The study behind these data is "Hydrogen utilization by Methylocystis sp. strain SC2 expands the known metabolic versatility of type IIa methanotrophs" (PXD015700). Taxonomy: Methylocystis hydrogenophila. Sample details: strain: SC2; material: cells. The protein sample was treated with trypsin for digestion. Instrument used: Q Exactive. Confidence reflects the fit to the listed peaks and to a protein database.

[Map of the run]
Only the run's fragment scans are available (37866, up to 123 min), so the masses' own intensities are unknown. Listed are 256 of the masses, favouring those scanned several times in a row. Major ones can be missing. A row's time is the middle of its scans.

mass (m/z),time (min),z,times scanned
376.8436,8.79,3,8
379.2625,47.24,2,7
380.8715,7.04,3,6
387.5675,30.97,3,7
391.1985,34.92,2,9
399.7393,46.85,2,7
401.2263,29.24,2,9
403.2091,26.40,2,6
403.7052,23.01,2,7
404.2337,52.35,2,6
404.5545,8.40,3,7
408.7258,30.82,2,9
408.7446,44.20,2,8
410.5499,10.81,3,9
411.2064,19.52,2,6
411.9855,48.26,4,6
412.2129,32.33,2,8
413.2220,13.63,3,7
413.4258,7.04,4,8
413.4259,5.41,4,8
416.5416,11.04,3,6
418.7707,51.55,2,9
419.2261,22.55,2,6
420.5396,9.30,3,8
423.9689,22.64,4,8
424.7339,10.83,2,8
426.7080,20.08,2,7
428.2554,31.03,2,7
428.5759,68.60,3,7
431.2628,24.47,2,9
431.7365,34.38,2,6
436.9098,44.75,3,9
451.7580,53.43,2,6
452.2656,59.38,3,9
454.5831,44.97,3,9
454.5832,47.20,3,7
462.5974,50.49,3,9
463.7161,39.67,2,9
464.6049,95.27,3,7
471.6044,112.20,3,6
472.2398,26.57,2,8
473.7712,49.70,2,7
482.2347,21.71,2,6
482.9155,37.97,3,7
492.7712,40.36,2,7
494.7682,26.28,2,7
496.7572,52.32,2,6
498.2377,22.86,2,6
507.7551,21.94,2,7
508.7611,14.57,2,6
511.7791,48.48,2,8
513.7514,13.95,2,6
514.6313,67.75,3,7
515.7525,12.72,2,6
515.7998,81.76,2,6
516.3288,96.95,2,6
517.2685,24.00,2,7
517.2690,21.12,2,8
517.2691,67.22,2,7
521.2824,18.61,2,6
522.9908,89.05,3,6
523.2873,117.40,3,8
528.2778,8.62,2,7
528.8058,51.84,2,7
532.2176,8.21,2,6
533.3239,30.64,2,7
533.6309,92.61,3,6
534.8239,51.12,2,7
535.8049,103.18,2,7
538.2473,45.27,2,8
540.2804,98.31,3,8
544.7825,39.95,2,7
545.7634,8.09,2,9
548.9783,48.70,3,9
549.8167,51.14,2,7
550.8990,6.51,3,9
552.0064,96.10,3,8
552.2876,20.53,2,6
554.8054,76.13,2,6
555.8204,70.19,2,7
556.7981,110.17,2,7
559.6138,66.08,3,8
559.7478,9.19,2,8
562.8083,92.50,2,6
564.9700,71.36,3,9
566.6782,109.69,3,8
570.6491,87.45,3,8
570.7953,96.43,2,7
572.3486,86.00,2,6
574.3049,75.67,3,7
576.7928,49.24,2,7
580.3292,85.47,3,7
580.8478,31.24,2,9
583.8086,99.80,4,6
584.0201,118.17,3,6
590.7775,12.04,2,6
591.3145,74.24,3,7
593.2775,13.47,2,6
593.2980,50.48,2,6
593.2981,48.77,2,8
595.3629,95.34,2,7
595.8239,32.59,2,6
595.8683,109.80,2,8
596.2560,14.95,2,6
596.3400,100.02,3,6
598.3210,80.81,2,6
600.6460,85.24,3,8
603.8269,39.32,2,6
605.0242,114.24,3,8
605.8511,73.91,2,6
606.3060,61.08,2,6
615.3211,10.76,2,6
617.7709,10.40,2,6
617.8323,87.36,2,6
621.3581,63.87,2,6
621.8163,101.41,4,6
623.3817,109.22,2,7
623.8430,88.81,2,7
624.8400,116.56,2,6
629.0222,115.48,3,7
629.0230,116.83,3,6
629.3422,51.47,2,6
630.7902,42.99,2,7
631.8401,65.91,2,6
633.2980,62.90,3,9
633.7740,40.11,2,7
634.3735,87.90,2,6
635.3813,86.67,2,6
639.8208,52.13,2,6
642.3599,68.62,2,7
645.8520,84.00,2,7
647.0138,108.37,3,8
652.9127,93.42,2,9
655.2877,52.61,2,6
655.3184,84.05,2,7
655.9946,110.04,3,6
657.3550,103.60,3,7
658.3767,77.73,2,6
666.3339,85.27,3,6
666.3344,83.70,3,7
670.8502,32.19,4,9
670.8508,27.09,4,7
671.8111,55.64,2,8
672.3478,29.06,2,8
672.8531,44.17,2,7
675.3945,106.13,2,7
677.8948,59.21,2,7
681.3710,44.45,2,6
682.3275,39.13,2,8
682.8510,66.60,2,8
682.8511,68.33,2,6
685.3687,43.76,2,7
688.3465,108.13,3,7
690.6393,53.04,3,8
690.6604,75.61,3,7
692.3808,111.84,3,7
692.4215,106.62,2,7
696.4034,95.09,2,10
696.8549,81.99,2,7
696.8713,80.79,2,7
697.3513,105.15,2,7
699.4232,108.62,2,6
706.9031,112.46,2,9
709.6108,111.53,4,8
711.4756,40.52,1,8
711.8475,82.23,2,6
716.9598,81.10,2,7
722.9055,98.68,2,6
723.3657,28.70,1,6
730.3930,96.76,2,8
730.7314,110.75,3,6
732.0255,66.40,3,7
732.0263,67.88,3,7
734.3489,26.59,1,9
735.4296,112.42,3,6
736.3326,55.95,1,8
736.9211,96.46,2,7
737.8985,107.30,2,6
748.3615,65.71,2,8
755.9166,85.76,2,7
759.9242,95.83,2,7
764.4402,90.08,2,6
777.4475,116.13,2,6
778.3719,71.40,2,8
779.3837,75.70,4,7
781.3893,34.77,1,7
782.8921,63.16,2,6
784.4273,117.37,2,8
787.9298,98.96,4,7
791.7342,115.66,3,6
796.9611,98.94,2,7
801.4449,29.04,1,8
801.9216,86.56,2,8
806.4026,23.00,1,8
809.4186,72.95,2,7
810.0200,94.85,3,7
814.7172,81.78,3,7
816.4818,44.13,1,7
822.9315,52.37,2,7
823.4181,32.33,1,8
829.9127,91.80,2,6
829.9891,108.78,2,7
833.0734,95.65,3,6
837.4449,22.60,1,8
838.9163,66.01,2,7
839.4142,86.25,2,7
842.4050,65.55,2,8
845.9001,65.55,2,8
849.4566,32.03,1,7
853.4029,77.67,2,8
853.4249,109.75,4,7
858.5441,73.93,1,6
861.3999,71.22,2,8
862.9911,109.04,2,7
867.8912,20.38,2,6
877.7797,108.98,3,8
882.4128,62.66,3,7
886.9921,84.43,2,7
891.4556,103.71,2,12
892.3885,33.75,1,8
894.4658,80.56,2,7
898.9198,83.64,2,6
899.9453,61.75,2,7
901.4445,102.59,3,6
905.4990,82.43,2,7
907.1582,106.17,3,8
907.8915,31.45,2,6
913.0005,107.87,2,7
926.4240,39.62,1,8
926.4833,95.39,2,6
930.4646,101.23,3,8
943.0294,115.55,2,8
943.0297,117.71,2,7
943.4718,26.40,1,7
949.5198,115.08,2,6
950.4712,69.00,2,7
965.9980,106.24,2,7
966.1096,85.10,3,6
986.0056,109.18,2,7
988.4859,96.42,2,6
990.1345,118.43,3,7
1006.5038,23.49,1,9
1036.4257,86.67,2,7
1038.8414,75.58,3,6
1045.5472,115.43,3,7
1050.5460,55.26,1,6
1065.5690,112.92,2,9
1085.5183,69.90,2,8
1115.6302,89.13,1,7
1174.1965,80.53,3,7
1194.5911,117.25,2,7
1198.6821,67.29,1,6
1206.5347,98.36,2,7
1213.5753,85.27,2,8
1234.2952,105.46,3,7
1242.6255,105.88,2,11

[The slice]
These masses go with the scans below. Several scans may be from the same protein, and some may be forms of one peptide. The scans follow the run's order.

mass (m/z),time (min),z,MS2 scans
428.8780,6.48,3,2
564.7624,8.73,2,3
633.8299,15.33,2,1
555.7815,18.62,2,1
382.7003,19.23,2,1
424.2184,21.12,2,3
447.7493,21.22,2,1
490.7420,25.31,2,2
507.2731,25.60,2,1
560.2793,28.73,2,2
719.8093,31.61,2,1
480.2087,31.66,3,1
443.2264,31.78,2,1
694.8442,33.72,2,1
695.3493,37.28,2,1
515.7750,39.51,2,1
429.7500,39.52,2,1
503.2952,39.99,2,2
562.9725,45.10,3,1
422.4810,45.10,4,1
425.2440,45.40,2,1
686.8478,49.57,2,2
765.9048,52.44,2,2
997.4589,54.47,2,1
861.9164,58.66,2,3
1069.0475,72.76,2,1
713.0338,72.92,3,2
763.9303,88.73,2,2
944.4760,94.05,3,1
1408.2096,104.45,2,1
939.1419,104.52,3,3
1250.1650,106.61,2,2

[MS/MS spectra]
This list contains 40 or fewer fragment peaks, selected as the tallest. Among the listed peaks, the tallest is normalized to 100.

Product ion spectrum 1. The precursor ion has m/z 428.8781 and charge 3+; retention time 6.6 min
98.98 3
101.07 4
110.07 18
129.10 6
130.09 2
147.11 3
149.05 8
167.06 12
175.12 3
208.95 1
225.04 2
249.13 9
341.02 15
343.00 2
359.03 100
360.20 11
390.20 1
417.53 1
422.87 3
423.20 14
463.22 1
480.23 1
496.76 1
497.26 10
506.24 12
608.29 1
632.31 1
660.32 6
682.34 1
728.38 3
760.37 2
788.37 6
Sequence: REYGPGQHGQR
Certainty: 0.99
Protein: Small ribosomal subunit protein uS4 (rpsD, A0ABX6EM58, Methylocystis rosea)
Peak annotations:
98.98 3 none
101.07 4 imm. Q
110.07 18 imm. H
129.10 6 none
130.09 2 none
147.11 3 none
149.05 8 none
167.06 12 none
175.12 3 y_1
208.95 1 none
225.04 2 none
249.13 9 y_4++
341.02 15 none
343.00 2 none
359.03 100 none
360.20 11 y_3
390.20 1 y_7++
417.53 1 none
422.87 3 parent-H2O+++
423.20 14 parent-NH3+++
463.22 1 b_8++
480.23 1 y_4-NH3
496.76 1 none
497.26 10 y_4
506.24 12 b_4
608.29 1 y_5-NH3
632.31 1 a_6
660.32 6 b_6
682.34 1 y_6
728.38 3 none
760.37 2 a_7
788.37 6 b_7

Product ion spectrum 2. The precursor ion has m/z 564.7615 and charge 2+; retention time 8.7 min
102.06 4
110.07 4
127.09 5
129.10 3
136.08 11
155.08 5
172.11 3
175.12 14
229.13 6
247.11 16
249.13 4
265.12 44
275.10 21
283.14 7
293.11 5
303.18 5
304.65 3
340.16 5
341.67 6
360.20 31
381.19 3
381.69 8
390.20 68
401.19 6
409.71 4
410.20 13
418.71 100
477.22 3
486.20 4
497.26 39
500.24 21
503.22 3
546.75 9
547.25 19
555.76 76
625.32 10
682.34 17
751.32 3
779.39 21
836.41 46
Compared with scan 1, the neutral mass is about 156.10 Da lighter. Recurring here: that scan's y_1, y_3, y_4, y_6 and y_7++.
Sequence: EYGPGQHGQR
Certainty: 0.99
Protein: Small ribosomal subunit protein uS4 (rpsD, A0ABX6EM58, Methylocystis rosea)
Peak annotations:
102.06 4 a_1
110.07 4 imm. H
127.09 5 internal GP-CO
129.10 3 none
136.08 11 imm. Y
155.08 5 internal GP
172.11 3 none
175.12 14 y_1
229.13 6 none
247.11 16 none
249.13 4 none
265.12 44 a_2
275.10 21 b_2-H2O
283.14 7 internal PGQ
293.11 5 b_2
303.18 5 y_2
304.65 3 y_5-NH3++
340.16 5 internal GPGQ
341.67 6 y_6++
360.20 31 y_3
381.19 3 none
381.69 8 y_7-NH3++
390.20 68 y_7++
401.19 6 none
409.71 4 none
410.20 13 y_8-NH3++
418.71 100 y_8++
477.22 3 internal PGQHG
486.20 4 b_5-H2O
497.26 39 y_4
500.24 21 y_9++
503.22 3 none
546.75 9 none
547.25 19 none
555.76 76 parent-H2O++
625.32 10 y_5
682.34 17 y_6
751.32 3 b_7-H2O
779.39 21 y_7
836.41 46 y_8

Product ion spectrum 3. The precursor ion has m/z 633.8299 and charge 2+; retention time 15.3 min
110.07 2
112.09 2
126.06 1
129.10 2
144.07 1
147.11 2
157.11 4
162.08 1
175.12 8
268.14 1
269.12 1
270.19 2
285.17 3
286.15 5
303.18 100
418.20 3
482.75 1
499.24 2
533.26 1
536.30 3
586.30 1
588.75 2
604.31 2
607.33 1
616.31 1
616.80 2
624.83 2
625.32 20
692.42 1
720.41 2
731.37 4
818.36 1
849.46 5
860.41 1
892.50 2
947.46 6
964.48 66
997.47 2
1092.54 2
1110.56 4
Sequence: RLHEAIEDQR
Certainty: 0.99
Protein: Parvulin-like PPIase (F7D13_15210, A0ABX6EKK5, Methylocystis rosea)
Peak annotations:
110.07 2 imm. H
112.09 2 imm. R-NH3
126.06 1 none
129.10 2 none
144.07 1 none
147.11 2 none
157.11 4 y_1-H2O
162.08 1 none
175.12 8 y_1
268.14 1 none
269.12 1 none
270.19 2 b_2
285.17 3 y_2-H2O
286.15 5 y_2-NH3
303.18 100 y_2
418.20 3 y_3
482.75 1 b_8++
499.24 2 y_8++
533.26 1 none
536.30 3 b_4
586.30 1 none
588.75 2 none
604.31 2 none
607.33 1 b_5
616.31 1 none
616.80 2 none
624.83 2 parent-H2O++
625.32 20 parent-NH3++
692.42 1 a_6
720.41 2 b_6
731.37 4 y_6
818.36 1 none
849.46 5 b_7
860.41 1 y_7
892.50 2 none
947.46 6 b_8-NH3
964.48 66 b_8
997.47 2 y_8
1092.54 2 b_9
1110.56 4 y_9

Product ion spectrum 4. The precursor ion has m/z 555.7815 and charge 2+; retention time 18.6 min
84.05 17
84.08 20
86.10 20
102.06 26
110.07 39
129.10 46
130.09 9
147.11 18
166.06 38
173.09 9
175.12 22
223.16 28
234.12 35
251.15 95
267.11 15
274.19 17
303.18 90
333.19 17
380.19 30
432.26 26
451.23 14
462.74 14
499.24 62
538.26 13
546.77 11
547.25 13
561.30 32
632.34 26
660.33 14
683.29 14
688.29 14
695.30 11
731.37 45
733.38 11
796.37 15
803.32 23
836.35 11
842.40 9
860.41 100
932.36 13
Compared with scan 3, this peptide measures about 156.10 Da lighter. The peaks in common include that scan's y_1, y_2, y_6, y_7 and y_8++. Shifted by that mass: scan 3's b_4 to 380.19 (b_3 here), b_5 to 451.23 (b_4 here).
Sequence: LHEAIEDQR
Certainty: 0.99
Protein: Parvulin-like PPIase (F7D13_15210, A0ABX6EKK5, Methylocystis rosea)
Peak annotations:
84.05 17 imm. E-H2O
84.08 20 none
86.10 20 imm. L/I
102.06 26 imm. E
110.07 39 imm. H
129.10 46 none
130.09 9 none
147.11 18 none
166.06 38 none
173.09 9 none
175.12 22 y_1
223.16 28 a_2
234.12 35 none
251.15 95 b_2
267.11 15 internal HE
274.19 17 none
303.18 90 y_2
333.19 17 none
380.19 30 b_3
432.26 26 none
451.23 14 b_4
462.74 14 none
499.24 62 y_8++
538.26 13 none
546.77 11 parent-H2O++
547.25 13 y_4
561.30 32 none
632.34 26 none
660.33 14 y_5
683.29 14 none
688.29 14 none
695.30 11 none
731.37 45 y_6
733.38 11 none
796.37 15 none
803.32 23 none
836.35 11 none
842.40 9 y_7-H2O
860.41 100 y_7
932.36 13 none

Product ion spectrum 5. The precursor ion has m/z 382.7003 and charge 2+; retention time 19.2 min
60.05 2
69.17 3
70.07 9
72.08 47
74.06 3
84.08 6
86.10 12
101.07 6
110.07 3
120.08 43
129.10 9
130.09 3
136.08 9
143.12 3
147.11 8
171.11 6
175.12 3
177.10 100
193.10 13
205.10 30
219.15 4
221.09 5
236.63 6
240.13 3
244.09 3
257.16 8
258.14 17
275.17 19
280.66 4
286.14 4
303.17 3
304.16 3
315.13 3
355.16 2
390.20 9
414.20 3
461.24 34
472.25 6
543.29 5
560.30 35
Sequence: GFVADQK
Certainty: 0.99
Protein: Parvulin-like PPIase (F7D13_15210, A0ABX6EKK5, Methylocystis rosea)
Peak annotations:
60.05 2 none
69.17 3 none
70.07 9 none
72.08 47 imm. V
74.06 3 none
84.08 6 imm. K-NH3
86.10 12 none
101.07 6 imm. Q
110.07 3 none
120.08 43 imm. F
129.10 9 y_1-H2O
130.09 3 y_1-NH3
136.08 9 none
143.12 3 internal VA-CO
147.11 8 y_1
171.11 6 internal VA
175.12 3 none
177.10 100 a_2
193.10 13 none
205.10 30 b_2
219.15 4 none
221.09 5 none
236.63 6 none
240.13 3 none
244.09 3 internal DQ
257.16 8 y_2-H2O
258.14 17 y_2-NH3
275.17 19 y_2
280.66 4 y_5++
286.14 4 internal VAD
303.17 3 none
304.16 3 b_3
315.13 3 internal ADQ
355.16 2 none
390.20 9 y_3
414.20 3 internal VADQ
461.24 34 y_4
472.25 6 none
543.29 5 none
560.30 35 y_5

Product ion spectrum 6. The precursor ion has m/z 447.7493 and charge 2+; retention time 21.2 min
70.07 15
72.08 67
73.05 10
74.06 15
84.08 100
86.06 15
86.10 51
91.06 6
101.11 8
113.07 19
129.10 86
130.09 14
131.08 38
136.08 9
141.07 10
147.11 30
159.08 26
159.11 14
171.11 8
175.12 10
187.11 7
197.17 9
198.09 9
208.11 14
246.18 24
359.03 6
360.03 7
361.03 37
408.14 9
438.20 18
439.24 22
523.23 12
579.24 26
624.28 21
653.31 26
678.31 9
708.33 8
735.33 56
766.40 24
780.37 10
Sequence: KLYDEVK
Certainty: 0.99
Protein: Parvulin-like PPIase (F7D13_15210, A0ABX6EKK5, Methylocystis rosea)
Peak annotations:
70.07 15 none
72.08 67 imm. V
73.05 10 none
74.06 15 none
84.08 100 imm. K-NH3
86.06 15 none
86.10 51 imm. L/I
91.06 6 none
101.11 8 a_1
113.07 19 none
129.10 86 y_1-H2O
130.09 14 y_1-NH3
131.08 38 none
136.08 9 imm. Y
141.07 10 none
147.11 30 y_1
159.08 26 none
159.11 14 none
171.11 8 none
175.12 10 none
187.11 7 none
197.17 9 none
198.09 9 none
208.11 14 none
246.18 24 y_2
359.03 6 none
360.03 7 none
361.03 37 none
408.14 9 internal YDE
438.20 18 none
439.24 22 parent-NH3++
523.23 12 none
579.24 26 none
624.28 21 none
653.31 26 y_5
678.31 9 none
708.33 8 none
735.33 56 none
766.40 24 y_6
780.37 10 none

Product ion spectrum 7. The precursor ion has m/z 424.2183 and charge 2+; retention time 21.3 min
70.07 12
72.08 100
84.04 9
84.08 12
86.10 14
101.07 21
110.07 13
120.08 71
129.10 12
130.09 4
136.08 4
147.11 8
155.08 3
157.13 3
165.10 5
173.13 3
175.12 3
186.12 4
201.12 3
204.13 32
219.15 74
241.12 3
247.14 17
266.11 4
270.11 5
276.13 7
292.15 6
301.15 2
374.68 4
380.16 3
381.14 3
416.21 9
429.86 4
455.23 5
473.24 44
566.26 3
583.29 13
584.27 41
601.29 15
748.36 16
Sequence: VFQGPDGK
Certainty: 0.99
Protein: Parvulin-like PPIase (F7D13_15210, A0ABX6EKK5, Methylocystis rosea)
Peak annotations:
70.07 12 imm. P
72.08 100 imm. V
84.04 9 imm. Q-NH3
84.08 12 imm. K-NH3
86.10 14 none
101.07 21 imm. Q
110.07 13 none
120.08 71 imm. F
129.10 12 y_1-H2O
130.09 4 y_1-NH3
136.08 4 none
147.11 8 y_1
155.08 3 internal GP
157.13 3 none
165.10 5 none
173.13 3 none
175.12 3 none
186.12 4 y_2-H2O
201.12 3 none
204.13 32 y_2
219.15 74 a_2
241.12 3 none
247.14 17 b_2
266.11 4 none
270.11 5 internal GPD
276.13 7 internal FQ
292.15 6 y_6-H2O++
301.15 2 y_6++
374.68 4 y_7++
380.16 3 none
381.14 3 none
416.21 9 y_4
429.86 4 none
455.23 5 none
473.24 44 y_5
566.26 3 none
583.29 13 y_6-H2O
584.27 41 y_6-NH3
601.29 15 y_6
748.36 16 y_7

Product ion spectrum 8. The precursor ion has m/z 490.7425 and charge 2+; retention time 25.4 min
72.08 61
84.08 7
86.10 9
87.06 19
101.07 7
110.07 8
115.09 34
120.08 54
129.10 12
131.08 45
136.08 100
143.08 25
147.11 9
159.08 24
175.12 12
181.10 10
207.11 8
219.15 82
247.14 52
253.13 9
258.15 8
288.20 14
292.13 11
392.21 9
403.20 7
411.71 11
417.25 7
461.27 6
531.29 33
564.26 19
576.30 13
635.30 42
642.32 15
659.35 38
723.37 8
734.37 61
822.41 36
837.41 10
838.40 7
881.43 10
Sequence: SAYQNELR
Certainty: 0.99
Protein: Parvulin-like PPIase (F7D13_15210, A0ABX6EKK5, Methylocystis rosea)
Peak annotations:
72.08 61 none
84.08 7 none
86.10 9 imm. L/I
87.06 19 imm. N
101.07 7 imm. Q
110.07 8 none
115.09 34 none
120.08 54 none
129.10 12 none
131.08 45 a_2
136.08 100 imm. Y
143.08 25 none
147.11 9 none
159.08 24 b_2
175.12 12 y_1
181.10 10 none
207.11 8 none
219.15 82 none
247.14 52 none
253.13 9 none
258.15 8 none
288.20 14 y_2
292.13 11 none
392.21 9 none
403.20 7 y_6-NH3++
411.71 11 y_6++
417.25 7 y_3
461.27 6 none
531.29 33 y_4
564.26 19 none
576.30 13 none
635.30 42 none
642.32 15 y_5-NH3
659.35 38 y_5
723.37 8 none
734.37 61 none
822.41 36 y_6
837.41 10 none
838.40 7 none
881.43 10 none
Another precursor seems to contribute: AANFDSVQK (2+), giving 143.08 is b_2; 147.11 is y_1; 461.27 is y_4; 576.30 is y_5; 723.37 is y_6; 837.41 is y_7

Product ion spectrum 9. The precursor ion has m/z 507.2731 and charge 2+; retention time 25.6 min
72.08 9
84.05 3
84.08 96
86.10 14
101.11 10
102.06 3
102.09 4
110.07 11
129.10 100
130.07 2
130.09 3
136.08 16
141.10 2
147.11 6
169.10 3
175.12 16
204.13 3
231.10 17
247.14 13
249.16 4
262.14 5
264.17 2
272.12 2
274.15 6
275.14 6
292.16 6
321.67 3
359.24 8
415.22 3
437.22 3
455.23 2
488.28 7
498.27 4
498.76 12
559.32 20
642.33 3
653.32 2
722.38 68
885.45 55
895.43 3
Sequence: KYYAEAIR
Certainty: 0.99
Protein: Small ribosomal subunit protein uS4 (rpsD, A0ABX6EM58, Methylocystis rosea)
Peak annotations:
72.08 9 none
84.05 3 imm. E-H2O
84.08 96 imm. K-NH3
86.10 14 imm. L/I
101.11 10 a_1
102.06 3 imm. E
102.09 4 none
110.07 11 none
129.10 100 none
130.07 2 none
130.09 3 none
136.08 16 imm. Y
141.10 2 none
147.11 6 none
169.10 3 none
175.12 16 y_1
204.13 3 none
231.10 17 none
247.14 13 none
249.16 4 none
262.14 5 none
264.17 2 a_2
272.12 2 internal AEA
274.15 6 b_2-H2O
275.14 6 b_2-NH3
292.16 6 b_2
321.67 3 none
359.24 8 y_3
415.22 3 none
437.22 3 b_3-H2O
455.23 2 b_3
488.28 7 y_4
498.27 4 parent-H2O++
498.76 12 parent-NH3++
559.32 20 y_5
642.33 3 none
653.32 2 none
722.38 68 y_6
885.45 55 y_7
895.43 3 none

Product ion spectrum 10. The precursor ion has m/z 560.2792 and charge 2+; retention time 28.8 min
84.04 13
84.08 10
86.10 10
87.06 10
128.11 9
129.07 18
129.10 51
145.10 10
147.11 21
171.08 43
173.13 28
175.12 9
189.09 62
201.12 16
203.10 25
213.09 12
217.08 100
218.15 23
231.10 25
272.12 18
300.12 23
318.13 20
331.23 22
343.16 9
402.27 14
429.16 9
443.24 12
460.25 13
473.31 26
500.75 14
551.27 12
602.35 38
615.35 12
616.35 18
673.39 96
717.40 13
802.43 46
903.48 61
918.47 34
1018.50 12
Sequence: TDTEAEAALAK
Certainty: 0.99
Protein: Parvulin-like PPIase (F7D13_15210, A0ABX6EKK5, Methylocystis rosea)
Peak annotations:
84.04 13 imm. E-H2O
84.08 10 imm. K-NH3
86.10 10 imm. L/I
87.06 10 none
128.11 9 none
129.07 18 none
129.10 51 y_1-H2O
145.10 10 none
147.11 21 y_1
171.08 43 none
173.13 28 none
175.12 9 none
189.09 62 a_2
201.12 16 y_2-NH3
203.10 25 internal TE-CO
213.09 12 internal TE-H2O
217.08 100 b_2
218.15 23 y_2
231.10 25 internal TE
272.12 18 internal AEA
300.12 23 b_3-H2O
318.13 20 b_3
331.23 22 y_3
343.16 9 internal AEAA
402.27 14 y_4
429.16 9 b_4-H2O
443.24 12 y_9-H2O++
460.25 13 none
473.31 26 y_5
500.75 14 y_10-H2O++
551.27 12 parent-H2O++
602.35 38 y_6
615.35 12 none
616.35 18 none
673.39 96 y_7
717.40 13 none
802.43 46 y_8
903.48 61 y_9
918.47 34 none
1018.50 12 y_10

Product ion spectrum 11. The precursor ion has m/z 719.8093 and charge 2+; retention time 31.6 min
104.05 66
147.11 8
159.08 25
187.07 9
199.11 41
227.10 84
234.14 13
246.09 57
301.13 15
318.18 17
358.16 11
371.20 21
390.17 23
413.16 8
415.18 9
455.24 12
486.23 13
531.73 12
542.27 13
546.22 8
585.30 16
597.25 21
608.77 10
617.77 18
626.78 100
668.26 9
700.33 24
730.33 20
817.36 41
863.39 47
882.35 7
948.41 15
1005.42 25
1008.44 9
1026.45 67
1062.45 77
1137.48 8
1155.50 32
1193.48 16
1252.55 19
Sequence: DAPEYYDVDHSK
Certainty: 0.99
Protein: Small ribosomal subunit protein uS4 (rpsD, A0ABX6EM58, Methylocystis rosea)
Peak annotations:
104.05 66 none
147.11 8 y_1
159.08 25 a_2
187.07 9 b_2
199.11 41 internal PE-CO
227.10 84 internal PE
234.14 13 y_2
246.09 57 none
301.13 15 none
318.18 17 none
358.16 11 none
371.20 21 y_3
390.17 23 internal PEY
413.16 8 b_4
415.18 9 none
455.24 12 none
486.23 13 y_4
531.73 12 none
542.27 13 none
546.22 8 none
585.30 16 y_5
597.25 21 none
608.77 10 none
617.77 18 y_10-H2O++
626.78 100 y_10++
668.26 9 internal PEYYD
700.33 24 y_6
730.33 20 none
817.36 41 none
863.39 47 y_7
882.35 7 none
948.41 15 none
1005.42 25 none
1008.44 9 y_8-H2O
1026.45 67 y_8
1062.45 77 none
1137.48 8 y_9-H2O
1155.50 32 y_9
1193.48 16 none
1252.55 19 y_10

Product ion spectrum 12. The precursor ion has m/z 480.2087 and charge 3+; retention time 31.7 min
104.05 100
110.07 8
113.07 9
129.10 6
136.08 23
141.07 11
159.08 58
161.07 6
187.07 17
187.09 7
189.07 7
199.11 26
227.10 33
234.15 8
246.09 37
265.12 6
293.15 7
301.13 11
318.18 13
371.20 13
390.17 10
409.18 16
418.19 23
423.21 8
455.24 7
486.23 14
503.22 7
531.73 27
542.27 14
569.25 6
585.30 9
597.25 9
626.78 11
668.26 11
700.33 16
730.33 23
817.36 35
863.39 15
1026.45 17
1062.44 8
Same neutral mass as scan 11, in a different charge state and at about the same time. Shared peaks include that scan's y_2, y_3, y_4, y_5, y_6, y_7, y_8 and y_10++.
Sequence: DAPEYYDVDHSK
Certainty: 0.99
Protein: Small ribosomal subunit protein uS4 (rpsD, A0ABX6EM58, Methylocystis rosea)
Peak annotations:
104.05 100 none
110.07 8 imm. H
113.07 9 none
129.10 6 y_1-H2O
136.08 23 imm. Y
141.07 11 none
159.08 58 a_2
161.07 6 none
187.07 17 b_2
187.09 7 none
189.07 7 none
199.11 26 none
227.10 33 none
234.15 8 y_2
246.09 37 none
265.12 6 none
293.15 7 y_5++
301.13 11 none
318.18 13 none
371.20 13 y_3
390.17 10 internal PEY
409.18 16 none
418.19 23 y_10+++
423.21 8 none
455.24 7 none
486.23 14 y_4
503.22 7 none
531.73 27 none
542.27 14 none
569.25 6 y_9-H2O++
585.30 9 y_5
597.25 9 none
626.78 11 y_10++
668.26 11 internal PEYYD
700.33 16 y_6
730.33 23 none
817.36 35 none
863.39 15 y_7
1026.45 17 y_8
1062.44 8 none

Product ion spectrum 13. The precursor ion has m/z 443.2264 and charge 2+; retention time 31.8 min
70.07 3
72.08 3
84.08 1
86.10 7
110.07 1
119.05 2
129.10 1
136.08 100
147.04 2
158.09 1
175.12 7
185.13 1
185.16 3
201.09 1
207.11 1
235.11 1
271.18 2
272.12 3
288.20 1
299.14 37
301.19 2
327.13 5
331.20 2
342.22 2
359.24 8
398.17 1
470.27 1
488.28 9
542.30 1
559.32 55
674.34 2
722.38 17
Against scan 9, the neutral mass is about 128.09 Da lighter. The peaks in common include that scan's y_1, y_3, y_4, y_5 and y_6. Shifted by that mass: scan 9's b_3 to 327.13 (b_2 here).
Sequence: YYAEAIR
Certainty: 0.99
Protein: Small ribosomal subunit protein uS4 (rpsD, A0ABX6EM58, Methylocystis rosea)
Peak annotations:
70.07 3 none
72.08 3 none
84.08 1 none
86.10 7 imm. L/I
110.07 1 none
119.05 2 none
129.10 1 none
136.08 100 imm. Y
147.04 2 none
158.09 1 y_1-NH3
175.12 7 y_1
185.13 1 internal AI
185.16 3 none
201.09 1 internal AE
207.11 1 internal YA-CO
235.11 1 internal YA
271.18 2 y_2-NH3
272.12 3 internal AEA
288.20 1 y_2
299.14 37 a_2
301.19 2 none
327.13 5 b_2
331.20 2 none
342.22 2 y_3-NH3
359.24 8 y_3
398.17 1 b_3
470.27 1 y_4-H2O
488.28 9 y_4
542.30 1 y_5-NH3
559.32 55 y_5
674.34 2 none
722.38 17 y_6

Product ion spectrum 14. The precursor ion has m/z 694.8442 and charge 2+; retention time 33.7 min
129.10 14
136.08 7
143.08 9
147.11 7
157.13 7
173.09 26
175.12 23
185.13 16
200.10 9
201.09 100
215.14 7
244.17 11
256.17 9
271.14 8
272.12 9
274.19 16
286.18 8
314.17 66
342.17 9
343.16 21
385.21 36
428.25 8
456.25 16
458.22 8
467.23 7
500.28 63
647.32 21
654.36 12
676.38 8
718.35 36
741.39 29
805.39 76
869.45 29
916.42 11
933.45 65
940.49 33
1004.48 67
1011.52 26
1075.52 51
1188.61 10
Sequence: AEIAAQSAM(+15.99)PEVR
Certainty: 0.99
Protein: Parvulin-like PPIase (F7D13_15210, A0ABX6EKK5, Methylocystis rosea)
Peak annotations:
129.10 14 none
136.08 7 none
143.08 9 internal AA
147.11 7 none
157.13 7 internal IA-CO
173.09 26 a_2
175.12 23 y_1
185.13 16 internal IA
200.10 9 internal AQ
201.09 100 b_2
215.14 7 none
244.17 11 none
256.17 9 internal IAA
271.14 8 internal AAQ
272.12 9 none
274.19 16 y_2
286.18 8 a_3
314.17 66 b_3
342.17 9 none
343.16 21 none
385.21 36 b_4
428.25 8 a_5
456.25 16 b_5
458.22 8 y_8-H2O++
467.23 7 y_8++
500.28 63 y_4
647.32 21 y_5
654.36 12 y_6-CH4SO
676.38 8 none
718.35 36 y_6
741.39 29 y_7-CH4SO
805.39 76 y_7
869.45 29 y_8-CH4SO
916.42 11 y_8-NH3
933.45 65 y_8
940.49 33 y_9-CH4SO
1004.48 67 y_9
1011.52 26 y_10-CH4SO
1075.52 51 y_10
1188.61 10 y_11

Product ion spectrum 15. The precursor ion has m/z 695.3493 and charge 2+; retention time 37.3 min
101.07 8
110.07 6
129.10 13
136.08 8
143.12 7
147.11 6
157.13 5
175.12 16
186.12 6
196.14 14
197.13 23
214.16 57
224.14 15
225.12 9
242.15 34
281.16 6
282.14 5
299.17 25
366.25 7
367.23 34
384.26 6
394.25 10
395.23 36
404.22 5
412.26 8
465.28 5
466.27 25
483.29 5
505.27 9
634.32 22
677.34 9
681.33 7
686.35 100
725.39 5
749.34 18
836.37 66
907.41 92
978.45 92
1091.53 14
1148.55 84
Sequence: QLGLAASDETTQR
Certainty: 0.99
Protein: Parvulin-like PPIase (F7D13_15210, A0ABX6EKK5, Methylocystis rosea)
Peak annotations:
101.07 8 a_1
110.07 6 none
129.10 13 none
136.08 8 none
143.12 7 none
147.11 6 none
157.13 5 none
175.12 16 y_1
186.12 6 none
196.14 14 none
197.13 23 none
214.16 57 a_2
224.14 15 b_2-H2O
225.12 9 b_2-NH3
242.15 34 b_2
281.16 6 b_3-H2O
282.14 5 b_3-NH3
299.17 25 b_3
366.25 7 none
367.23 34 none
384.26 6 a_4
394.25 10 b_4-H2O
395.23 36 b_4-NH3
404.22 5 y_3
412.26 8 b_4
465.28 5 b_5-H2O
466.27 25 b_5-NH3
483.29 5 b_5
505.27 9 y_4
634.32 22 y_5
677.34 9 none
681.33 7 none
686.35 100 parent-H2O++
725.39 5 none
749.34 18 y_6
836.37 66 y_7
907.41 92 y_8
978.45 92 y_9
1091.53 14 y_10
1148.55 84 y_11

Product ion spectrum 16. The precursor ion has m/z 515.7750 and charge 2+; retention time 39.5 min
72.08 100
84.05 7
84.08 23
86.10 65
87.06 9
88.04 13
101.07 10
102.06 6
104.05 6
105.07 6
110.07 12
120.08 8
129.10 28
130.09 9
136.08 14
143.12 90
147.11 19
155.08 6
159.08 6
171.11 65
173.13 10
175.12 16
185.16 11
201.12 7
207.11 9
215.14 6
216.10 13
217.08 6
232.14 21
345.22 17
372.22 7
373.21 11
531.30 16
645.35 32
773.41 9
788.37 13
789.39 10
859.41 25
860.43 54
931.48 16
Sequence: VASQNWIGR
Certainty: 0.99
Protein: Parvulin-like PPIase (F7D13_15210, A0ABX6EKK5, Methylocystis rosea)
Peak annotations:
72.08 100 imm. V
84.05 7 imm. Q-NH3
84.08 23 none
86.10 65 imm. L/I
87.06 9 imm. N
88.04 13 none
101.07 10 imm. Q
102.06 6 none
104.05 6 none
105.07 6 none
110.07 12 none
120.08 8 none
129.10 28 none
130.09 9 none
136.08 14 none
143.12 90 a_2
147.11 19 none
155.08 6 none
159.08 6 internal AS
171.11 65 b_2
173.13 10 none
175.12 16 y_1
185.16 11 none
201.12 7 none
207.11 9 none
215.14 6 none
216.10 13 internal SQ
217.08 6 none
232.14 21 y_2
345.22 17 y_3
372.22 7 none
373.21 11 none
531.30 16 y_4
645.35 32 y_5
773.41 9 y_6
788.37 13 none
789.39 10 none
859.41 25 none
860.43 54 y_7
931.48 16 y_8

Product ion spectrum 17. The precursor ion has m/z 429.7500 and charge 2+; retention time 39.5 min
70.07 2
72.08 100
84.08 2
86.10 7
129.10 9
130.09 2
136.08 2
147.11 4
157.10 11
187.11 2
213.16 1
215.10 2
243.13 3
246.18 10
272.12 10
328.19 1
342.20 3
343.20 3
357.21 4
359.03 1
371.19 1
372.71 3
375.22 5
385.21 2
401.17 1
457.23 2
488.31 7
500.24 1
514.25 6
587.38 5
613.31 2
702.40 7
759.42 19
Sequence: VGDVIEVK
Certainty: 0.99
Protein: Small ribosomal subunit protein uS4 (rpsD, A0ABX6EM58, Methylocystis rosea)
Peak annotations:
70.07 2 none
72.08 100 imm. V
84.08 2 imm. K-NH3
86.10 7 imm. L/I
129.10 9 a_2
130.09 2 y_1-NH3
136.08 2 none
147.11 4 y_1
157.10 11 b_2
187.11 2 internal DV-CO
213.16 1 internal VI
215.10 2 internal DV
243.13 3 internal IE
246.18 10 y_2
272.12 10 b_3
328.19 1 internal DVI
342.20 3 internal VIE
343.20 3 a_4
357.21 4 y_3-H2O
359.03 1 none
371.19 1 b_4
372.71 3 none
375.22 5 y_3
385.21 2 internal GDVI
401.17 1 none
457.23 2 internal DVIE
488.31 7 y_4
500.24 1 none
514.25 6 none
587.38 5 y_5
613.31 2 b_6
702.40 7 y_6
759.42 19 y_7

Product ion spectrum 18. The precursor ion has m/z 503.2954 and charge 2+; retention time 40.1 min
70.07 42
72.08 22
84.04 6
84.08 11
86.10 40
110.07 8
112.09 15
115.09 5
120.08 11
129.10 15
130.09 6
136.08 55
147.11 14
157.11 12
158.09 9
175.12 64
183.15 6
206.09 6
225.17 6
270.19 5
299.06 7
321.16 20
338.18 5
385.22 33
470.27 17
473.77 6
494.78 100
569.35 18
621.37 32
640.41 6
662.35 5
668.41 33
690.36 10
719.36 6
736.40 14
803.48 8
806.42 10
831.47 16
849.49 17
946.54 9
Sequence: RLDAIVYR
Certainty: 0.99
Protein: Small ribosomal subunit protein uS4 (rpsD, A0ABX6EM58, Methylocystis rosea)
Peak annotations:
70.07 42 none
72.08 22 imm. V
84.04 6 none
84.08 11 none
86.10 40 imm. L/I
110.07 8 none
112.09 15 imm. R-NH3
115.09 5 none
120.08 11 none
129.10 15 none
130.09 6 none
136.08 55 imm. Y
147.11 14 none
157.11 12 y_1-H2O
158.09 9 y_1-NH3
175.12 64 y_1
183.15 6 none
206.09 6 none
225.17 6 none
270.19 5 b_2
299.06 7 none
321.16 20 y_2-NH3
338.18 5 y_2
385.22 33 b_3
470.27 17 none
473.77 6 none
494.78 100 parent-NH3++
569.35 18 b_5
621.37 32 y_5
640.41 6 a_6
662.35 5 none
668.41 33 b_6
690.36 10 none
719.36 6 none
736.40 14 y_6
803.48 8 a_7
806.42 10 none
831.47 16 b_7
849.49 17 y_7
946.54 9 none

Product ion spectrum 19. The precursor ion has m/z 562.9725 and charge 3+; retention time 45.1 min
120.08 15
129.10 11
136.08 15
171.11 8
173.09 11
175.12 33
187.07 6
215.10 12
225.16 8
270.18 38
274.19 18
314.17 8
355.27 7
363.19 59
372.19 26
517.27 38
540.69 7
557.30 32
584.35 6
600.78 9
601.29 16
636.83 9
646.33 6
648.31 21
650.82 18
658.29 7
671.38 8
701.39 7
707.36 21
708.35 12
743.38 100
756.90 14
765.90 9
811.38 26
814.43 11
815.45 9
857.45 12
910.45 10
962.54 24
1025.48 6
Sequence: REARPDFNTNVIVR
Certainty: 0.99
Protein: Parvulin-like PPIase (F7D13_15210, A0ABX6EKK5, Methylocystis rosea)
Peak annotations:
120.08 15 imm. F
129.10 11 none
136.08 15 none
171.11 8 none
173.09 11 none
175.12 33 y_1
187.07 6 none
215.10 12 none
225.16 8 none
270.18 38 none
274.19 18 y_2
314.17 8 none
355.27 7 none
363.19 59 b_6++
372.19 26 none
517.27 38 none
540.69 7 none
557.30 32 parent-NH3+++
584.35 6 none
600.78 9 none
601.29 16 b_10++
636.83 9 none
646.33 6 none
648.31 21 none
650.82 18 b_11++
658.29 7 none
671.38 8 none
701.39 7 none
707.36 21 b_12++
708.35 12 none
743.38 100 none
756.90 14 b_13++
765.90 9 y_13++
811.38 26 none
814.43 11 none
815.45 9 none
857.45 12 none
910.45 10 none
962.54 24 y_8
1025.48 6 none
Another precursor seems to contribute: LGVGESGPALAR (2+), giving 171.11 is b_2; 270.18 is b_3; 584.35 is y_6; 671.38 is y_7; 857.45 is y_9

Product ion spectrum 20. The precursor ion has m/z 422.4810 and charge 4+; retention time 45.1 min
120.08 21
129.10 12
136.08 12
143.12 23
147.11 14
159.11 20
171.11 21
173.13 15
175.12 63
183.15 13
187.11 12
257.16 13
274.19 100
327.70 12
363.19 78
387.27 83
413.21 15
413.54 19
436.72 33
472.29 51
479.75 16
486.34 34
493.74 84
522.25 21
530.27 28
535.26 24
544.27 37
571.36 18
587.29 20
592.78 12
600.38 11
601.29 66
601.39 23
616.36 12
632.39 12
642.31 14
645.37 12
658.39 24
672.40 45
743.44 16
The same neutral mass as scan 19, at another charge and at about the same time. The peaks in common include that scan's b_6++, b_10++, y_1 and y_2.
Sequence: REARPDFNTNVIVR
Certainty: 0.99
Protein: Parvulin-like PPIase (F7D13_15210, A0ABX6EKK5, Methylocystis rosea)
Peak annotations:
120.08 21 imm. F
129.10 12 none
136.08 12 none
143.12 23 none
147.11 14 none
159.11 20 none
171.11 21 none
173.13 15 none
175.12 63 y_1
183.15 13 none
187.11 12 none
257.16 13 y_2-NH3
274.19 100 y_2
327.70 12 none
363.19 78 b_6++
387.27 83 y_3
413.21 15 none
413.54 19 none
436.72 33 b_7++
472.29 51 none
479.75 16 none
486.34 34 y_4
493.74 84 b_8++
522.25 21 none
530.27 28 none
535.26 24 b_9-H2O++
544.27 37 b_9++
571.36 18 none
587.29 20 none
592.78 12 b_10-NH3++
600.38 11 y_5
601.29 66 b_10++
601.39 23 none
616.36 12 none
632.39 12 none
642.31 14 b_11-NH3++
645.37 12 none
658.39 24 none
672.40 45 none
743.44 16 none

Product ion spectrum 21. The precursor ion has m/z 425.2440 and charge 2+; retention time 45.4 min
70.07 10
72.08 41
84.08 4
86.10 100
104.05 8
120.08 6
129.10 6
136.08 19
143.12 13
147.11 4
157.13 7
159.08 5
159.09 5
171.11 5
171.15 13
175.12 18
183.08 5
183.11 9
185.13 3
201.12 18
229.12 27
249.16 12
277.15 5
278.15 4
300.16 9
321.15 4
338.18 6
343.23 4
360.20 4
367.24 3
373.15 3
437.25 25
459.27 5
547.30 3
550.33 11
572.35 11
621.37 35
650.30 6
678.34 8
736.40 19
Against scan 18, this peptide measures about 156.10 Da lighter. The peaks in common include scan 18's y_1, y_2, y_5 and y_6. Moved by the same mass: that scan's b_3 to 229.12 (b_2 here).
Sequence: LDAIVYR
Certainty: 0.99
Protein: Small ribosomal subunit protein uS4 (rpsD, A0ABX6EM58, Methylocystis rosea)
Peak annotations:
70.07 10 none
72.08 41 imm. V
84.08 4 none
86.10 100 imm. L/I
104.05 8 none
120.08 6 none
129.10 6 none
136.08 19 imm. Y
143.12 13 none
147.11 4 none
157.13 7 internal AI-CO
159.08 5 none
159.09 5 none
171.11 5 none
171.15 13 none
175.12 18 y_1
183.08 5 none
183.11 9 none
185.13 3 internal AI
201.12 18 a_2
229.12 27 b_2
249.16 12 none
277.15 5 none
278.15 4 none
300.16 9 b_3
321.15 4 y_2-NH3
338.18 6 y_2
343.23 4 none
360.20 4 none
367.24 3 none
373.15 3 none
437.25 25 y_3
459.27 5 none
547.30 3 none
550.33 11 y_4
572.35 11 none
621.37 35 y_5
650.30 6 none
678.34 8 none
736.40 19 y_6

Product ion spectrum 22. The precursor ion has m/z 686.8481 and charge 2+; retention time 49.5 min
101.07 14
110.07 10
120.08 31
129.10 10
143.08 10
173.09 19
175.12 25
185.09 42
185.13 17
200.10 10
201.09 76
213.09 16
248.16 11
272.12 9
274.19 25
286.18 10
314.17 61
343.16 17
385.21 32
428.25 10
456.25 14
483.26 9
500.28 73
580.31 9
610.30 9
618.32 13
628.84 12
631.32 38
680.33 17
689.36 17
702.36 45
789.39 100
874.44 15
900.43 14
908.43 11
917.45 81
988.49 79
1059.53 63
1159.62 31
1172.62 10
Compared with scan 14, the neutral mass is about 15.99 Da lighter. The peaks in common include that scan's b_2, b_3, b_4, b_5, y_1, y_2 and y_4. Moved by the same mass: that scan's y_5 to 631.32, y_6 to 702.36, y_7 to 789.39, y_8 to 917.45, y_9 to 988.49.
Sequence: AEIAAQSAMPEVR
Certainty: 0.99
Protein: Parvulin-like PPIase (F7D13_15210, A0ABX6EKK5, Methylocystis rosea)
Peak annotations:
101.07 14 imm. Q
110.07 10 none
120.08 31 none
129.10 10 none
143.08 10 internal AA
173.09 19 a_2
175.12 25 y_1
185.09 42 none
185.13 17 internal IA
200.10 10 internal AQ
201.09 76 b_2
213.09 16 none
248.16 11 none
272.12 9 none
274.19 25 y_2
286.18 10 a_3
314.17 61 b_3
343.16 17 none
385.21 32 b_4
428.25 10 a_5
456.25 14 b_5
483.26 9 y_4-NH3
500.28 73 y_4
580.31 9 none
610.30 9 none
618.32 13 none
628.84 12 none
631.32 38 y_5
680.33 17 none
689.36 17 none
702.36 45 y_6
789.39 100 y_7
874.44 15 none
900.43 14 y_8-NH3
908.43 11 none
917.45 81 y_8
988.49 79 y_9
1059.53 63 y_10
1159.62 31 none
1172.62 10 y_11

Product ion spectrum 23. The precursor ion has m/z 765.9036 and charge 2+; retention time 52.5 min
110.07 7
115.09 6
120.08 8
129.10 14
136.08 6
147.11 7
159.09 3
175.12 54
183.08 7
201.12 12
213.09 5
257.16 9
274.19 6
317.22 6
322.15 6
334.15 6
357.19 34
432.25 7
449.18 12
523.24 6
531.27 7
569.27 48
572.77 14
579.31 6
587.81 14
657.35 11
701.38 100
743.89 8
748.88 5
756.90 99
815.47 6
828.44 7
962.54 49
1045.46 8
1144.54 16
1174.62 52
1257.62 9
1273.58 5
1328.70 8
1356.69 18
Against scan 20, this peptide measures about 156.10 Da lighter. The peaks in common include that scan's y_1 and y_2. Shifted by that mass, divided by the ion's charge: that scan's b_10++ to 523.24 (b_9++ here).
Sequence: EARPDFNTNVIVR
Certainty: 0.99
Protein: Parvulin-like PPIase (F7D13_15210, A0ABX6EKK5, Methylocystis rosea)
Peak annotations:
110.07 7 none
115.09 6 none
120.08 8 imm. F
129.10 14 none
136.08 6 none
147.11 7 none
159.09 3 none
175.12 54 y_1
183.08 7 b_2-H2O
201.12 12 none
213.09 5 internal PD
257.16 9 y_2-NH3
274.19 6 y_2
317.22 6 none
322.15 6 none
334.15 6 none
357.19 34 b_3
432.25 7 none
449.18 12 none
523.24 6 b_9++
531.27 7 none
569.27 48 b_5
572.77 14 b_10++
579.31 6 y_10-NH3++
587.81 14 y_10++
657.35 11 y_11-NH3++
701.38 100 y_12++
743.89 8 none
748.88 5 none
756.90 99 parent-H2O++
815.47 6 y_7
828.44 7 none
962.54 49 y_8
1045.46 8 b_9
1144.54 16 b_10
1174.62 52 y_10
1257.62 9 b_11
1273.58 5 none
1328.70 8 a_12
1356.69 18 b_12

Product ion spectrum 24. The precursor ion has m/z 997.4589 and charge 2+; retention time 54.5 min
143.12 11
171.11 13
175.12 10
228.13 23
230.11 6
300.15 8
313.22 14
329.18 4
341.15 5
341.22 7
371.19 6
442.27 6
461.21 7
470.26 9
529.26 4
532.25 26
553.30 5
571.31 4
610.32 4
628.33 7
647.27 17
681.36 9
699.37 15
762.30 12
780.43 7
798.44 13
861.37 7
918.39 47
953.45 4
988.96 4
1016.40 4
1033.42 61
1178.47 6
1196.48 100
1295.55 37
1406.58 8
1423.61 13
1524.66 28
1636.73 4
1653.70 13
Sequence: AVGLETQVYDGVDDAGNDR
Certainty: 0.99
Protein: Parvulin-like PPIase (F7D13_15210, A0ABX6EKK5, Methylocystis rosea)
Peak annotations:
143.12 11 a_2
171.11 13 b_2
175.12 10 y_1
228.13 23 b_3
230.11 6 internal TQ
300.15 8 internal GLE
313.22 14 a_4
329.18 4 internal TQV
341.15 5 none
341.22 7 b_4
371.19 6 none
442.27 6 a_5
461.21 7 y_4
470.26 9 b_5
529.26 4 none
532.25 26 y_5
553.30 5 b_6-H2O
571.31 4 b_6
610.32 4 none
628.33 7 none
647.27 17 y_6
681.36 9 b_7-H2O
699.37 15 b_7
762.30 12 y_7
780.43 7 b_8-H2O
798.44 13 b_8
861.37 7 y_8
918.39 47 y_9
953.45 4 none
988.96 4 none
1016.40 4 y_10-NH3
1033.42 61 y_10
1178.47 6 y_11-H2O
1196.48 100 y_11
1295.55 37 y_12
1406.58 8 y_13-NH3
1423.61 13 y_13
1524.66 28 y_14
1636.73 4 none
1653.70 13 y_15

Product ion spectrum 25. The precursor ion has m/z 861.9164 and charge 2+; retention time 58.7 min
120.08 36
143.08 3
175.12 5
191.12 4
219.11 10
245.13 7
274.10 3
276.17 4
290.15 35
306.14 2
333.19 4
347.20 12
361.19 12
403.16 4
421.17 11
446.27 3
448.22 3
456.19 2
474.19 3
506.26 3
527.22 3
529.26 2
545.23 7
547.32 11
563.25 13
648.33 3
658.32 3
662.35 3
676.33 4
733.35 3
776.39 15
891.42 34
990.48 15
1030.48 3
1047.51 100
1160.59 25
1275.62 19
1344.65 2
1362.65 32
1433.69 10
Sequence: AAFASDIGVDNDTVATR
Certainty: 0.99
Protein: Parvulin-like PPIase (F7D13_15210, A0ABX6EKK5, Methylocystis rosea)
Peak annotations:
120.08 36 imm. F
143.08 3 b_2
175.12 5 y_1
191.12 4 internal AF-CO
219.11 10 internal AF
245.13 7 none
274.10 3 internal ASD
276.17 4 y_2
290.15 35 b_3
306.14 2 internal FAS
333.19 4 a_4
347.20 12 y_3
361.19 12 b_4
403.16 4 none
421.17 11 internal FASD
446.27 3 y_4
448.22 3 b_5
456.19 2 none
474.19 3 none
506.26 3 none
527.22 3 none
529.26 2 none
545.23 7 b_6-H2O
547.32 11 y_5
563.25 13 b_6
648.33 3 a_7
658.32 3 b_7-H2O
662.35 3 y_6
676.33 4 b_7
733.35 3 b_8
776.39 15 y_7
891.42 34 y_8
990.48 15 y_9
1030.48 3 y_10-NH3
1047.51 100 y_10
1160.59 25 y_11
1275.62 19 y_12
1344.65 2 y_13-H2O
1362.65 32 y_13
1433.69 10 y_14

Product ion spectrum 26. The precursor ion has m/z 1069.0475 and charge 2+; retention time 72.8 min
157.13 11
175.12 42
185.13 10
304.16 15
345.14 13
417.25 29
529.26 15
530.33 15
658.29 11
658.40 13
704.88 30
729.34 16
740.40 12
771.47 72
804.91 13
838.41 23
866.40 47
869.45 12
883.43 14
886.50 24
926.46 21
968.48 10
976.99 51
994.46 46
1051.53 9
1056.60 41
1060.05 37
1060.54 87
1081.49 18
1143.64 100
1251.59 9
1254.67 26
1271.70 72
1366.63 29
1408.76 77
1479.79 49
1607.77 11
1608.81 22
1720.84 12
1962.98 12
Sequence: no peptide assigned

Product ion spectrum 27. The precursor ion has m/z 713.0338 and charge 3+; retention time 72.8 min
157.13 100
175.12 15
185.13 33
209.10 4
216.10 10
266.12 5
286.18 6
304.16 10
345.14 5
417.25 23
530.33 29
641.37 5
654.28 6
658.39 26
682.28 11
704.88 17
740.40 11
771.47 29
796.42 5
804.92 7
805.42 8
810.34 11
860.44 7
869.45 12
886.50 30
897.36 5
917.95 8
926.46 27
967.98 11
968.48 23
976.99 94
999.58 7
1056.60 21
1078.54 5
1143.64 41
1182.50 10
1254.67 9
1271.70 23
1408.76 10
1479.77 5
Sequence: no reliable match

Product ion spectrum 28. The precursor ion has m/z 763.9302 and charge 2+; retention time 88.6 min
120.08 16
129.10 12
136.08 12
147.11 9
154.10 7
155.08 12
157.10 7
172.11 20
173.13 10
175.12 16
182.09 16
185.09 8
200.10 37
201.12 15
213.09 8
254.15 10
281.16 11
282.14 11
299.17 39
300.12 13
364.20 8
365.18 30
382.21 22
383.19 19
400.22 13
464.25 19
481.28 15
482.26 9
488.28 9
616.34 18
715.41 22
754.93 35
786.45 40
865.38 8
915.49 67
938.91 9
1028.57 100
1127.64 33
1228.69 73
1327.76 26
Sequence: QAVTVLEAVQLAER
Certainty: 0.99
Protein: Small ribosomal subunit protein uS4 (rpsD, A0ABX6EM58, Methylocystis rosea)
Peak annotations:
120.08 16 none
129.10 12 none
136.08 12 none
147.11 9 none
154.10 7 none
155.08 12 none
157.10 7 none
172.11 20 a_2
173.13 10 internal VT-CO
175.12 16 y_1
182.09 16 b_2-H2O
185.09 8 none
200.10 37 b_2
201.12 15 internal VT
213.09 8 none
254.15 10 none
281.16 11 b_3-H2O
282.14 11 b_3-NH3
299.17 39 b_3
300.12 13 none
364.20 8 none
365.18 30 none
382.21 22 b_4-H2O
383.19 19 b_4-NH3
400.22 13 b_4
464.25 19 none
481.28 15 b_5-H2O
482.26 9 b_5-NH3
488.28 9 y_4
616.34 18 y_5
715.41 22 y_6
754.93 35 parent-H2O++
786.45 40 y_7
865.38 8 none
915.49 67 y_8
938.91 9 none
1028.57 100 y_9
1127.64 33 y_10
1228.69 73 y_11
1327.76 26 y_12

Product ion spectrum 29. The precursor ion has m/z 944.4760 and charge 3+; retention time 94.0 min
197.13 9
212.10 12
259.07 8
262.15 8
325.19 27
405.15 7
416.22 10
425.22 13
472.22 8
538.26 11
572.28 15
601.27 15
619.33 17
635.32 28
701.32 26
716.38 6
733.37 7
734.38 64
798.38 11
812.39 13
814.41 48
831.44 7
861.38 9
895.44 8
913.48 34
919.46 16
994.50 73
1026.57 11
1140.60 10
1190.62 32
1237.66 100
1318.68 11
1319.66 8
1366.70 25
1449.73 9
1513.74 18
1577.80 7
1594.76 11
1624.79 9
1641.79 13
Sequence: VPHATEVPYPVQM(+15.99)EPNLVIEFYSR
Certainty: 0.99
Protein: Small ribosomal subunit protein uS4 (rpsD, A0ABX6EM58, Methylocystis rosea)
Peak annotations:
197.13 9 b_2
212.10 12 internal PN
259.07 8 none
262.15 8 y_2
325.19 27 internal PVQ
405.15 7 internal QM(+15.99)E
416.22 10 b_8++
425.22 13 y_3
472.22 8 internal PVQM(+15.99)
538.26 11 none
572.28 15 y_4
601.27 15 internal PVQM(+15.99)E
619.33 17 y_10++
635.32 28 b_6
701.32 26 y_5
716.38 6 b_7-H2O
733.37 7 b_13++
734.38 64 b_7
798.38 11 none
812.39 13 y_13-H2O++
814.41 48 y_6
831.44 7 b_8
861.38 9 none
895.44 8 none
913.48 34 y_7
919.46 16 y_15++
994.50 73 b_9
1026.57 11 y_8
1140.60 10 y_9
1190.62 32 b_11
1237.66 100 y_10
1318.68 11 b_12
1319.66 8 none
1366.70 25 y_11
1449.73 9 y_12-CH4SO
1513.74 18 y_12
1577.80 7 y_13-CH4SO
1594.76 11 b_14
1624.79 9 y_13-NH3
1641.79 13 y_13

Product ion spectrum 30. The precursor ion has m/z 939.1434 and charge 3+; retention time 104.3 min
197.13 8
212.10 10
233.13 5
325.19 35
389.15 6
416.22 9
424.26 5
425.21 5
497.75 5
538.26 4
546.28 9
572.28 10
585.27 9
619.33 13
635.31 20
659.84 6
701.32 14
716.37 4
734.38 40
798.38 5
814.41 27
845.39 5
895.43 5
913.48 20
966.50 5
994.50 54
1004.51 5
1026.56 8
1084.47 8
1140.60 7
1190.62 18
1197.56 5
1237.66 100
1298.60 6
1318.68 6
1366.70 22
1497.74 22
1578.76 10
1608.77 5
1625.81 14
Against scan 29, the neutral mass is about 16.00 Da lighter. Recurring here: that scan's y_5, y_6, y_7, y_8, y_9, y_10, y_10++ and y_11. Moved by the same mass: that scan's b_14 to 1578.76, y_12 to 1497.74, y_13 to 1625.81.
Sequence: VPHATEVPYPVQMEPNLVIEFYSR
Certainty: 0.99
Protein: Small ribosomal subunit protein uS4 (rpsD, A0ABX6EM58, Methylocystis rosea)
Peak annotations:
197.13 8 b_2
212.10 10 internal PN
233.13 5 none
325.19 35 internal PVQ
389.15 6 internal QME
416.22 9 b_8++
424.26 5 internal PNLV
425.21 5 y_3
497.75 5 b_9++
538.26 4 none
546.28 9 b_10++
572.28 10 y_4
585.27 9 internal PVQME
619.33 13 y_10++
635.31 20 b_6
659.84 6 b_12++
701.32 14 y_5
716.37 4 b_7-H2O
734.38 40 b_7
798.38 5 none
814.41 27 y_6
845.39 5 none
895.43 5 b_16++
913.48 20 y_7
966.50 5 a_9
994.50 54 b_9
1004.51 5 none
1026.56 8 y_8
1084.47 8 none
1140.60 7 y_9
1190.62 18 b_11
1197.56 5 none
1237.66 100 y_10
1298.60 6 none
1318.68 6 b_12
1366.70 22 y_11
1497.74 22 y_12
1578.76 10 b_14
1608.77 5 y_13-NH3
1625.81 14 y_13

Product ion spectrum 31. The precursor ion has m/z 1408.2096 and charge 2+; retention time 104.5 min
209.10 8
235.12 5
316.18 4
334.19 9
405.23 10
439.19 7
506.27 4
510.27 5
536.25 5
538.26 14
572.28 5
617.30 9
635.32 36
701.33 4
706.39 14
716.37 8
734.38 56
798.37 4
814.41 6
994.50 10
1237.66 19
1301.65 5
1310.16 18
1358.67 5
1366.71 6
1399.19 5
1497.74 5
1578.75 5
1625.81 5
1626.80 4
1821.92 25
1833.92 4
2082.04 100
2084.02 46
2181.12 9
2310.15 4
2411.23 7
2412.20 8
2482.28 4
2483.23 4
Same neutral mass as scan 30, in a different charge state and at about the same time. Shared peaks include scan 30's b_14, y_4, y_5, y_6, y_10, y_11, y_12 and y_13.
Sequence: VPHATEVPYPVQMEPNLVIEFYSR
Certainty: 0.99
Protein: Small ribosomal subunit protein uS4 (rpsD, A0ABX6EM58, Methylocystis rosea)
Peak annotations:
209.10 8 internal HA
235.12 5 internal PH
316.18 4 b_3-H2O
334.19 9 b_3
405.23 10 b_4
439.19 7 internal HATE
506.27 4 b_5
510.27 5 none
536.25 5 internal PHATE
538.26 14 none
572.28 5 y_4
617.30 9 b_6-H2O
635.32 36 b_6
701.33 4 y_5
706.39 14 a_7
716.37 8 b_7-H2O
734.38 56 b_7
798.37 4 none
814.41 6 y_6
994.50 10 b_9
1237.66 19 y_10
1301.65 5 b_12-NH3
1310.16 18 y_22++
1358.67 5 y_23++
1366.71 6 y_11
1399.19 5 parent-H2O++
1497.74 5 y_12
1578.75 5 b_14
1625.81 5 y_13
1626.80 4 none
1821.92 25 y_15
1833.92 4 none
2082.04 100 y_17
2084.02 46 none
2181.12 9 y_18
2310.15 4 y_19
2411.23 7 none
2412.20 8 none
2482.28 4 none
2483.23 4 none

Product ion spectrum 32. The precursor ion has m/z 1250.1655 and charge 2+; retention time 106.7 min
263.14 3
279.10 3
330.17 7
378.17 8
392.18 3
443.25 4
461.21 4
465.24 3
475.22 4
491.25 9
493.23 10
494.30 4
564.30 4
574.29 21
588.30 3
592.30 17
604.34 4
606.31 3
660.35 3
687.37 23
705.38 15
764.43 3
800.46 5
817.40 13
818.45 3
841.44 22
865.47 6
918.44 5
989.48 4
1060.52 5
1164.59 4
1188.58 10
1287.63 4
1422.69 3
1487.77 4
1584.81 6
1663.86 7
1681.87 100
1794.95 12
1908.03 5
Sequence: TIDYVILPPSLVGAAATPSDEELK
Certainty: 0.99
Protein: Parvulin-like PPIase (F7D13_15210, A0ABX6EKK5, Methylocystis rosea)
Peak annotations:
263.14 3 internal YV
279.10 3 internal DY
330.17 7 b_3
378.17 8 internal DYV
392.18 3 internal IDY
443.25 4 none
461.21 4 none
465.24 3 a_4
475.22 4 b_4-H2O
491.25 9 internal IDYV
493.23 10 b_4
494.30 4 internal PPSLV
564.30 4 a_5
574.29 21 b_5-H2O
588.30 3 none
592.30 17 b_5
604.34 4 none
606.31 3 none
660.35 3 none
687.37 23 b_6-H2O
705.38 15 b_6
764.43 3 none
800.46 5 b_7-H2O
817.40 13 y_7
818.45 3 none
841.44 22 y_17++
865.47 6 none
918.44 5 y_8
989.48 4 y_9
1060.52 5 y_10
1164.59 4 none
1188.58 10 y_12
1287.63 4 y_13
1422.69 3 none
1487.77 4 y_15
1584.81 6 y_16
1663.86 7 y_17-H2O
1681.87 100 y_17
1794.95 12 y_18
1908.03 5 y_19

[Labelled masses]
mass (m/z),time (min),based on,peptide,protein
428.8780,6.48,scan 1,REYGPGQHGQR,rpsD
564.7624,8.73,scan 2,EYGPGQHGQR,rpsD
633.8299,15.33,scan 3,RLHEAIEDQR,Parvulin-like PPIase (A0ABX6EKK5)
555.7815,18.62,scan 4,LHEAIEDQR,Parvulin-like PPIase (A0ABX6EKK5)
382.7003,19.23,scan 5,GFVADQK,Parvulin-like PPIase (A0ABX6EKK5)
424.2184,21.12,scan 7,VFQGPDGK,Parvulin-like PPIase (A0ABX6EKK5)
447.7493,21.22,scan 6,KLYDEVK,Parvulin-like PPIase (A0ABX6EKK5)
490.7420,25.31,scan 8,SAYQNELR,Parvulin-like PPIase (A0ABX6EKK5)
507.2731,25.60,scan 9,KYYAEAIR,rpsD
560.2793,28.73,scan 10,TDTEAEAALAK,Parvulin-like PPIase (A0ABX6EKK5)
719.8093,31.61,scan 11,DAPEYYDVDHSK,rpsD
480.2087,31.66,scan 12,DAPEYYDVDHSK,rpsD
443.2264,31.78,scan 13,YYAEAIR,rpsD
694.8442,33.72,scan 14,AEIAAQSAM(+15.99)PEVR,Parvulin-like PPIase (A0ABX6EKK5)
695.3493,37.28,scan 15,QLGLAASDETTQR,Parvulin-like PPIase (A0ABX6EKK5)
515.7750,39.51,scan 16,VASQNWIGR,Parvulin-like PPIase (A0ABX6EKK5)
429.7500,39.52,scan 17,VGDVIEVK,rpsD
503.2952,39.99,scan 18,RLDAIVYR,rpsD
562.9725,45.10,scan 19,REARPDFNTNVIVR,Parvulin-like PPIase (A0ABX6EKK5)
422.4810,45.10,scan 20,REARPDFNTNVIVR,Parvulin-like PPIase (A0ABX6EKK5)
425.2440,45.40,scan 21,LDAIVYR,rpsD
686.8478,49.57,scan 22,AEIAAQSAMPEVR,Parvulin-like PPIase (A0ABX6EKK5)
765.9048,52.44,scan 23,EARPDFNTNVIVR,Parvulin-like PPIase (A0ABX6EKK5)
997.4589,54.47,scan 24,AVGLETQVYDGVDDAGNDR,Parvulin-like PPIase (A0ABX6EKK5)
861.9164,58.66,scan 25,AAFASDIGVDNDTVATR,Parvulin-like PPIase (A0ABX6EKK5)
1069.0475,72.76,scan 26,unknown,-
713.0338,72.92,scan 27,unknown,-
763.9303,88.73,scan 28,QAVTVLEAVQLAER,rpsD
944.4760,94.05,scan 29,VPHATEVPYPVQM(+15.99)EPNLVIEFYSR,rpsD
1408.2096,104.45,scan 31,VPHATEVPYPVQMEPNLVIEFYSR,rpsD
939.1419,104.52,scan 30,VPHATEVPYPVQMEPNLVIEFYSR,rpsD
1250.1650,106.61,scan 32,TIDYVILPPSLVGAAATPSDEELK,Parvulin-like PPIase (A0ABX6EKK5)

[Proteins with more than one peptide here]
- Scans 1, 2, 9, 11, 12, 13, 17, 18, 21, 28, 29, 30 and 31: 10 peptides of Small ribosomal subunit protein uS4 (rpsD, A0ABX6EM58, Methylocystis rosea). These scans cover residues 30-40, 72-79, 95-102, 137-144, 149-174 and 182-205 of its 205 residues.
- Scans 3, 4, 5, 6, 7, 8, 10, 14, 15, 16, 19, 20, 22, 23, 24, 25 and 32: 15 peptides of Parvulin-like PPIase (F7D13_15210, A0ABX6EKK5, Methylocystis rosea). These scans cover residues 7-15, 61-68, 108-120, 127-134, 153-159, 194-217, 258-264, 283-293, 377-399, 411-429, 446-462 and 538-551 of its 635 residues.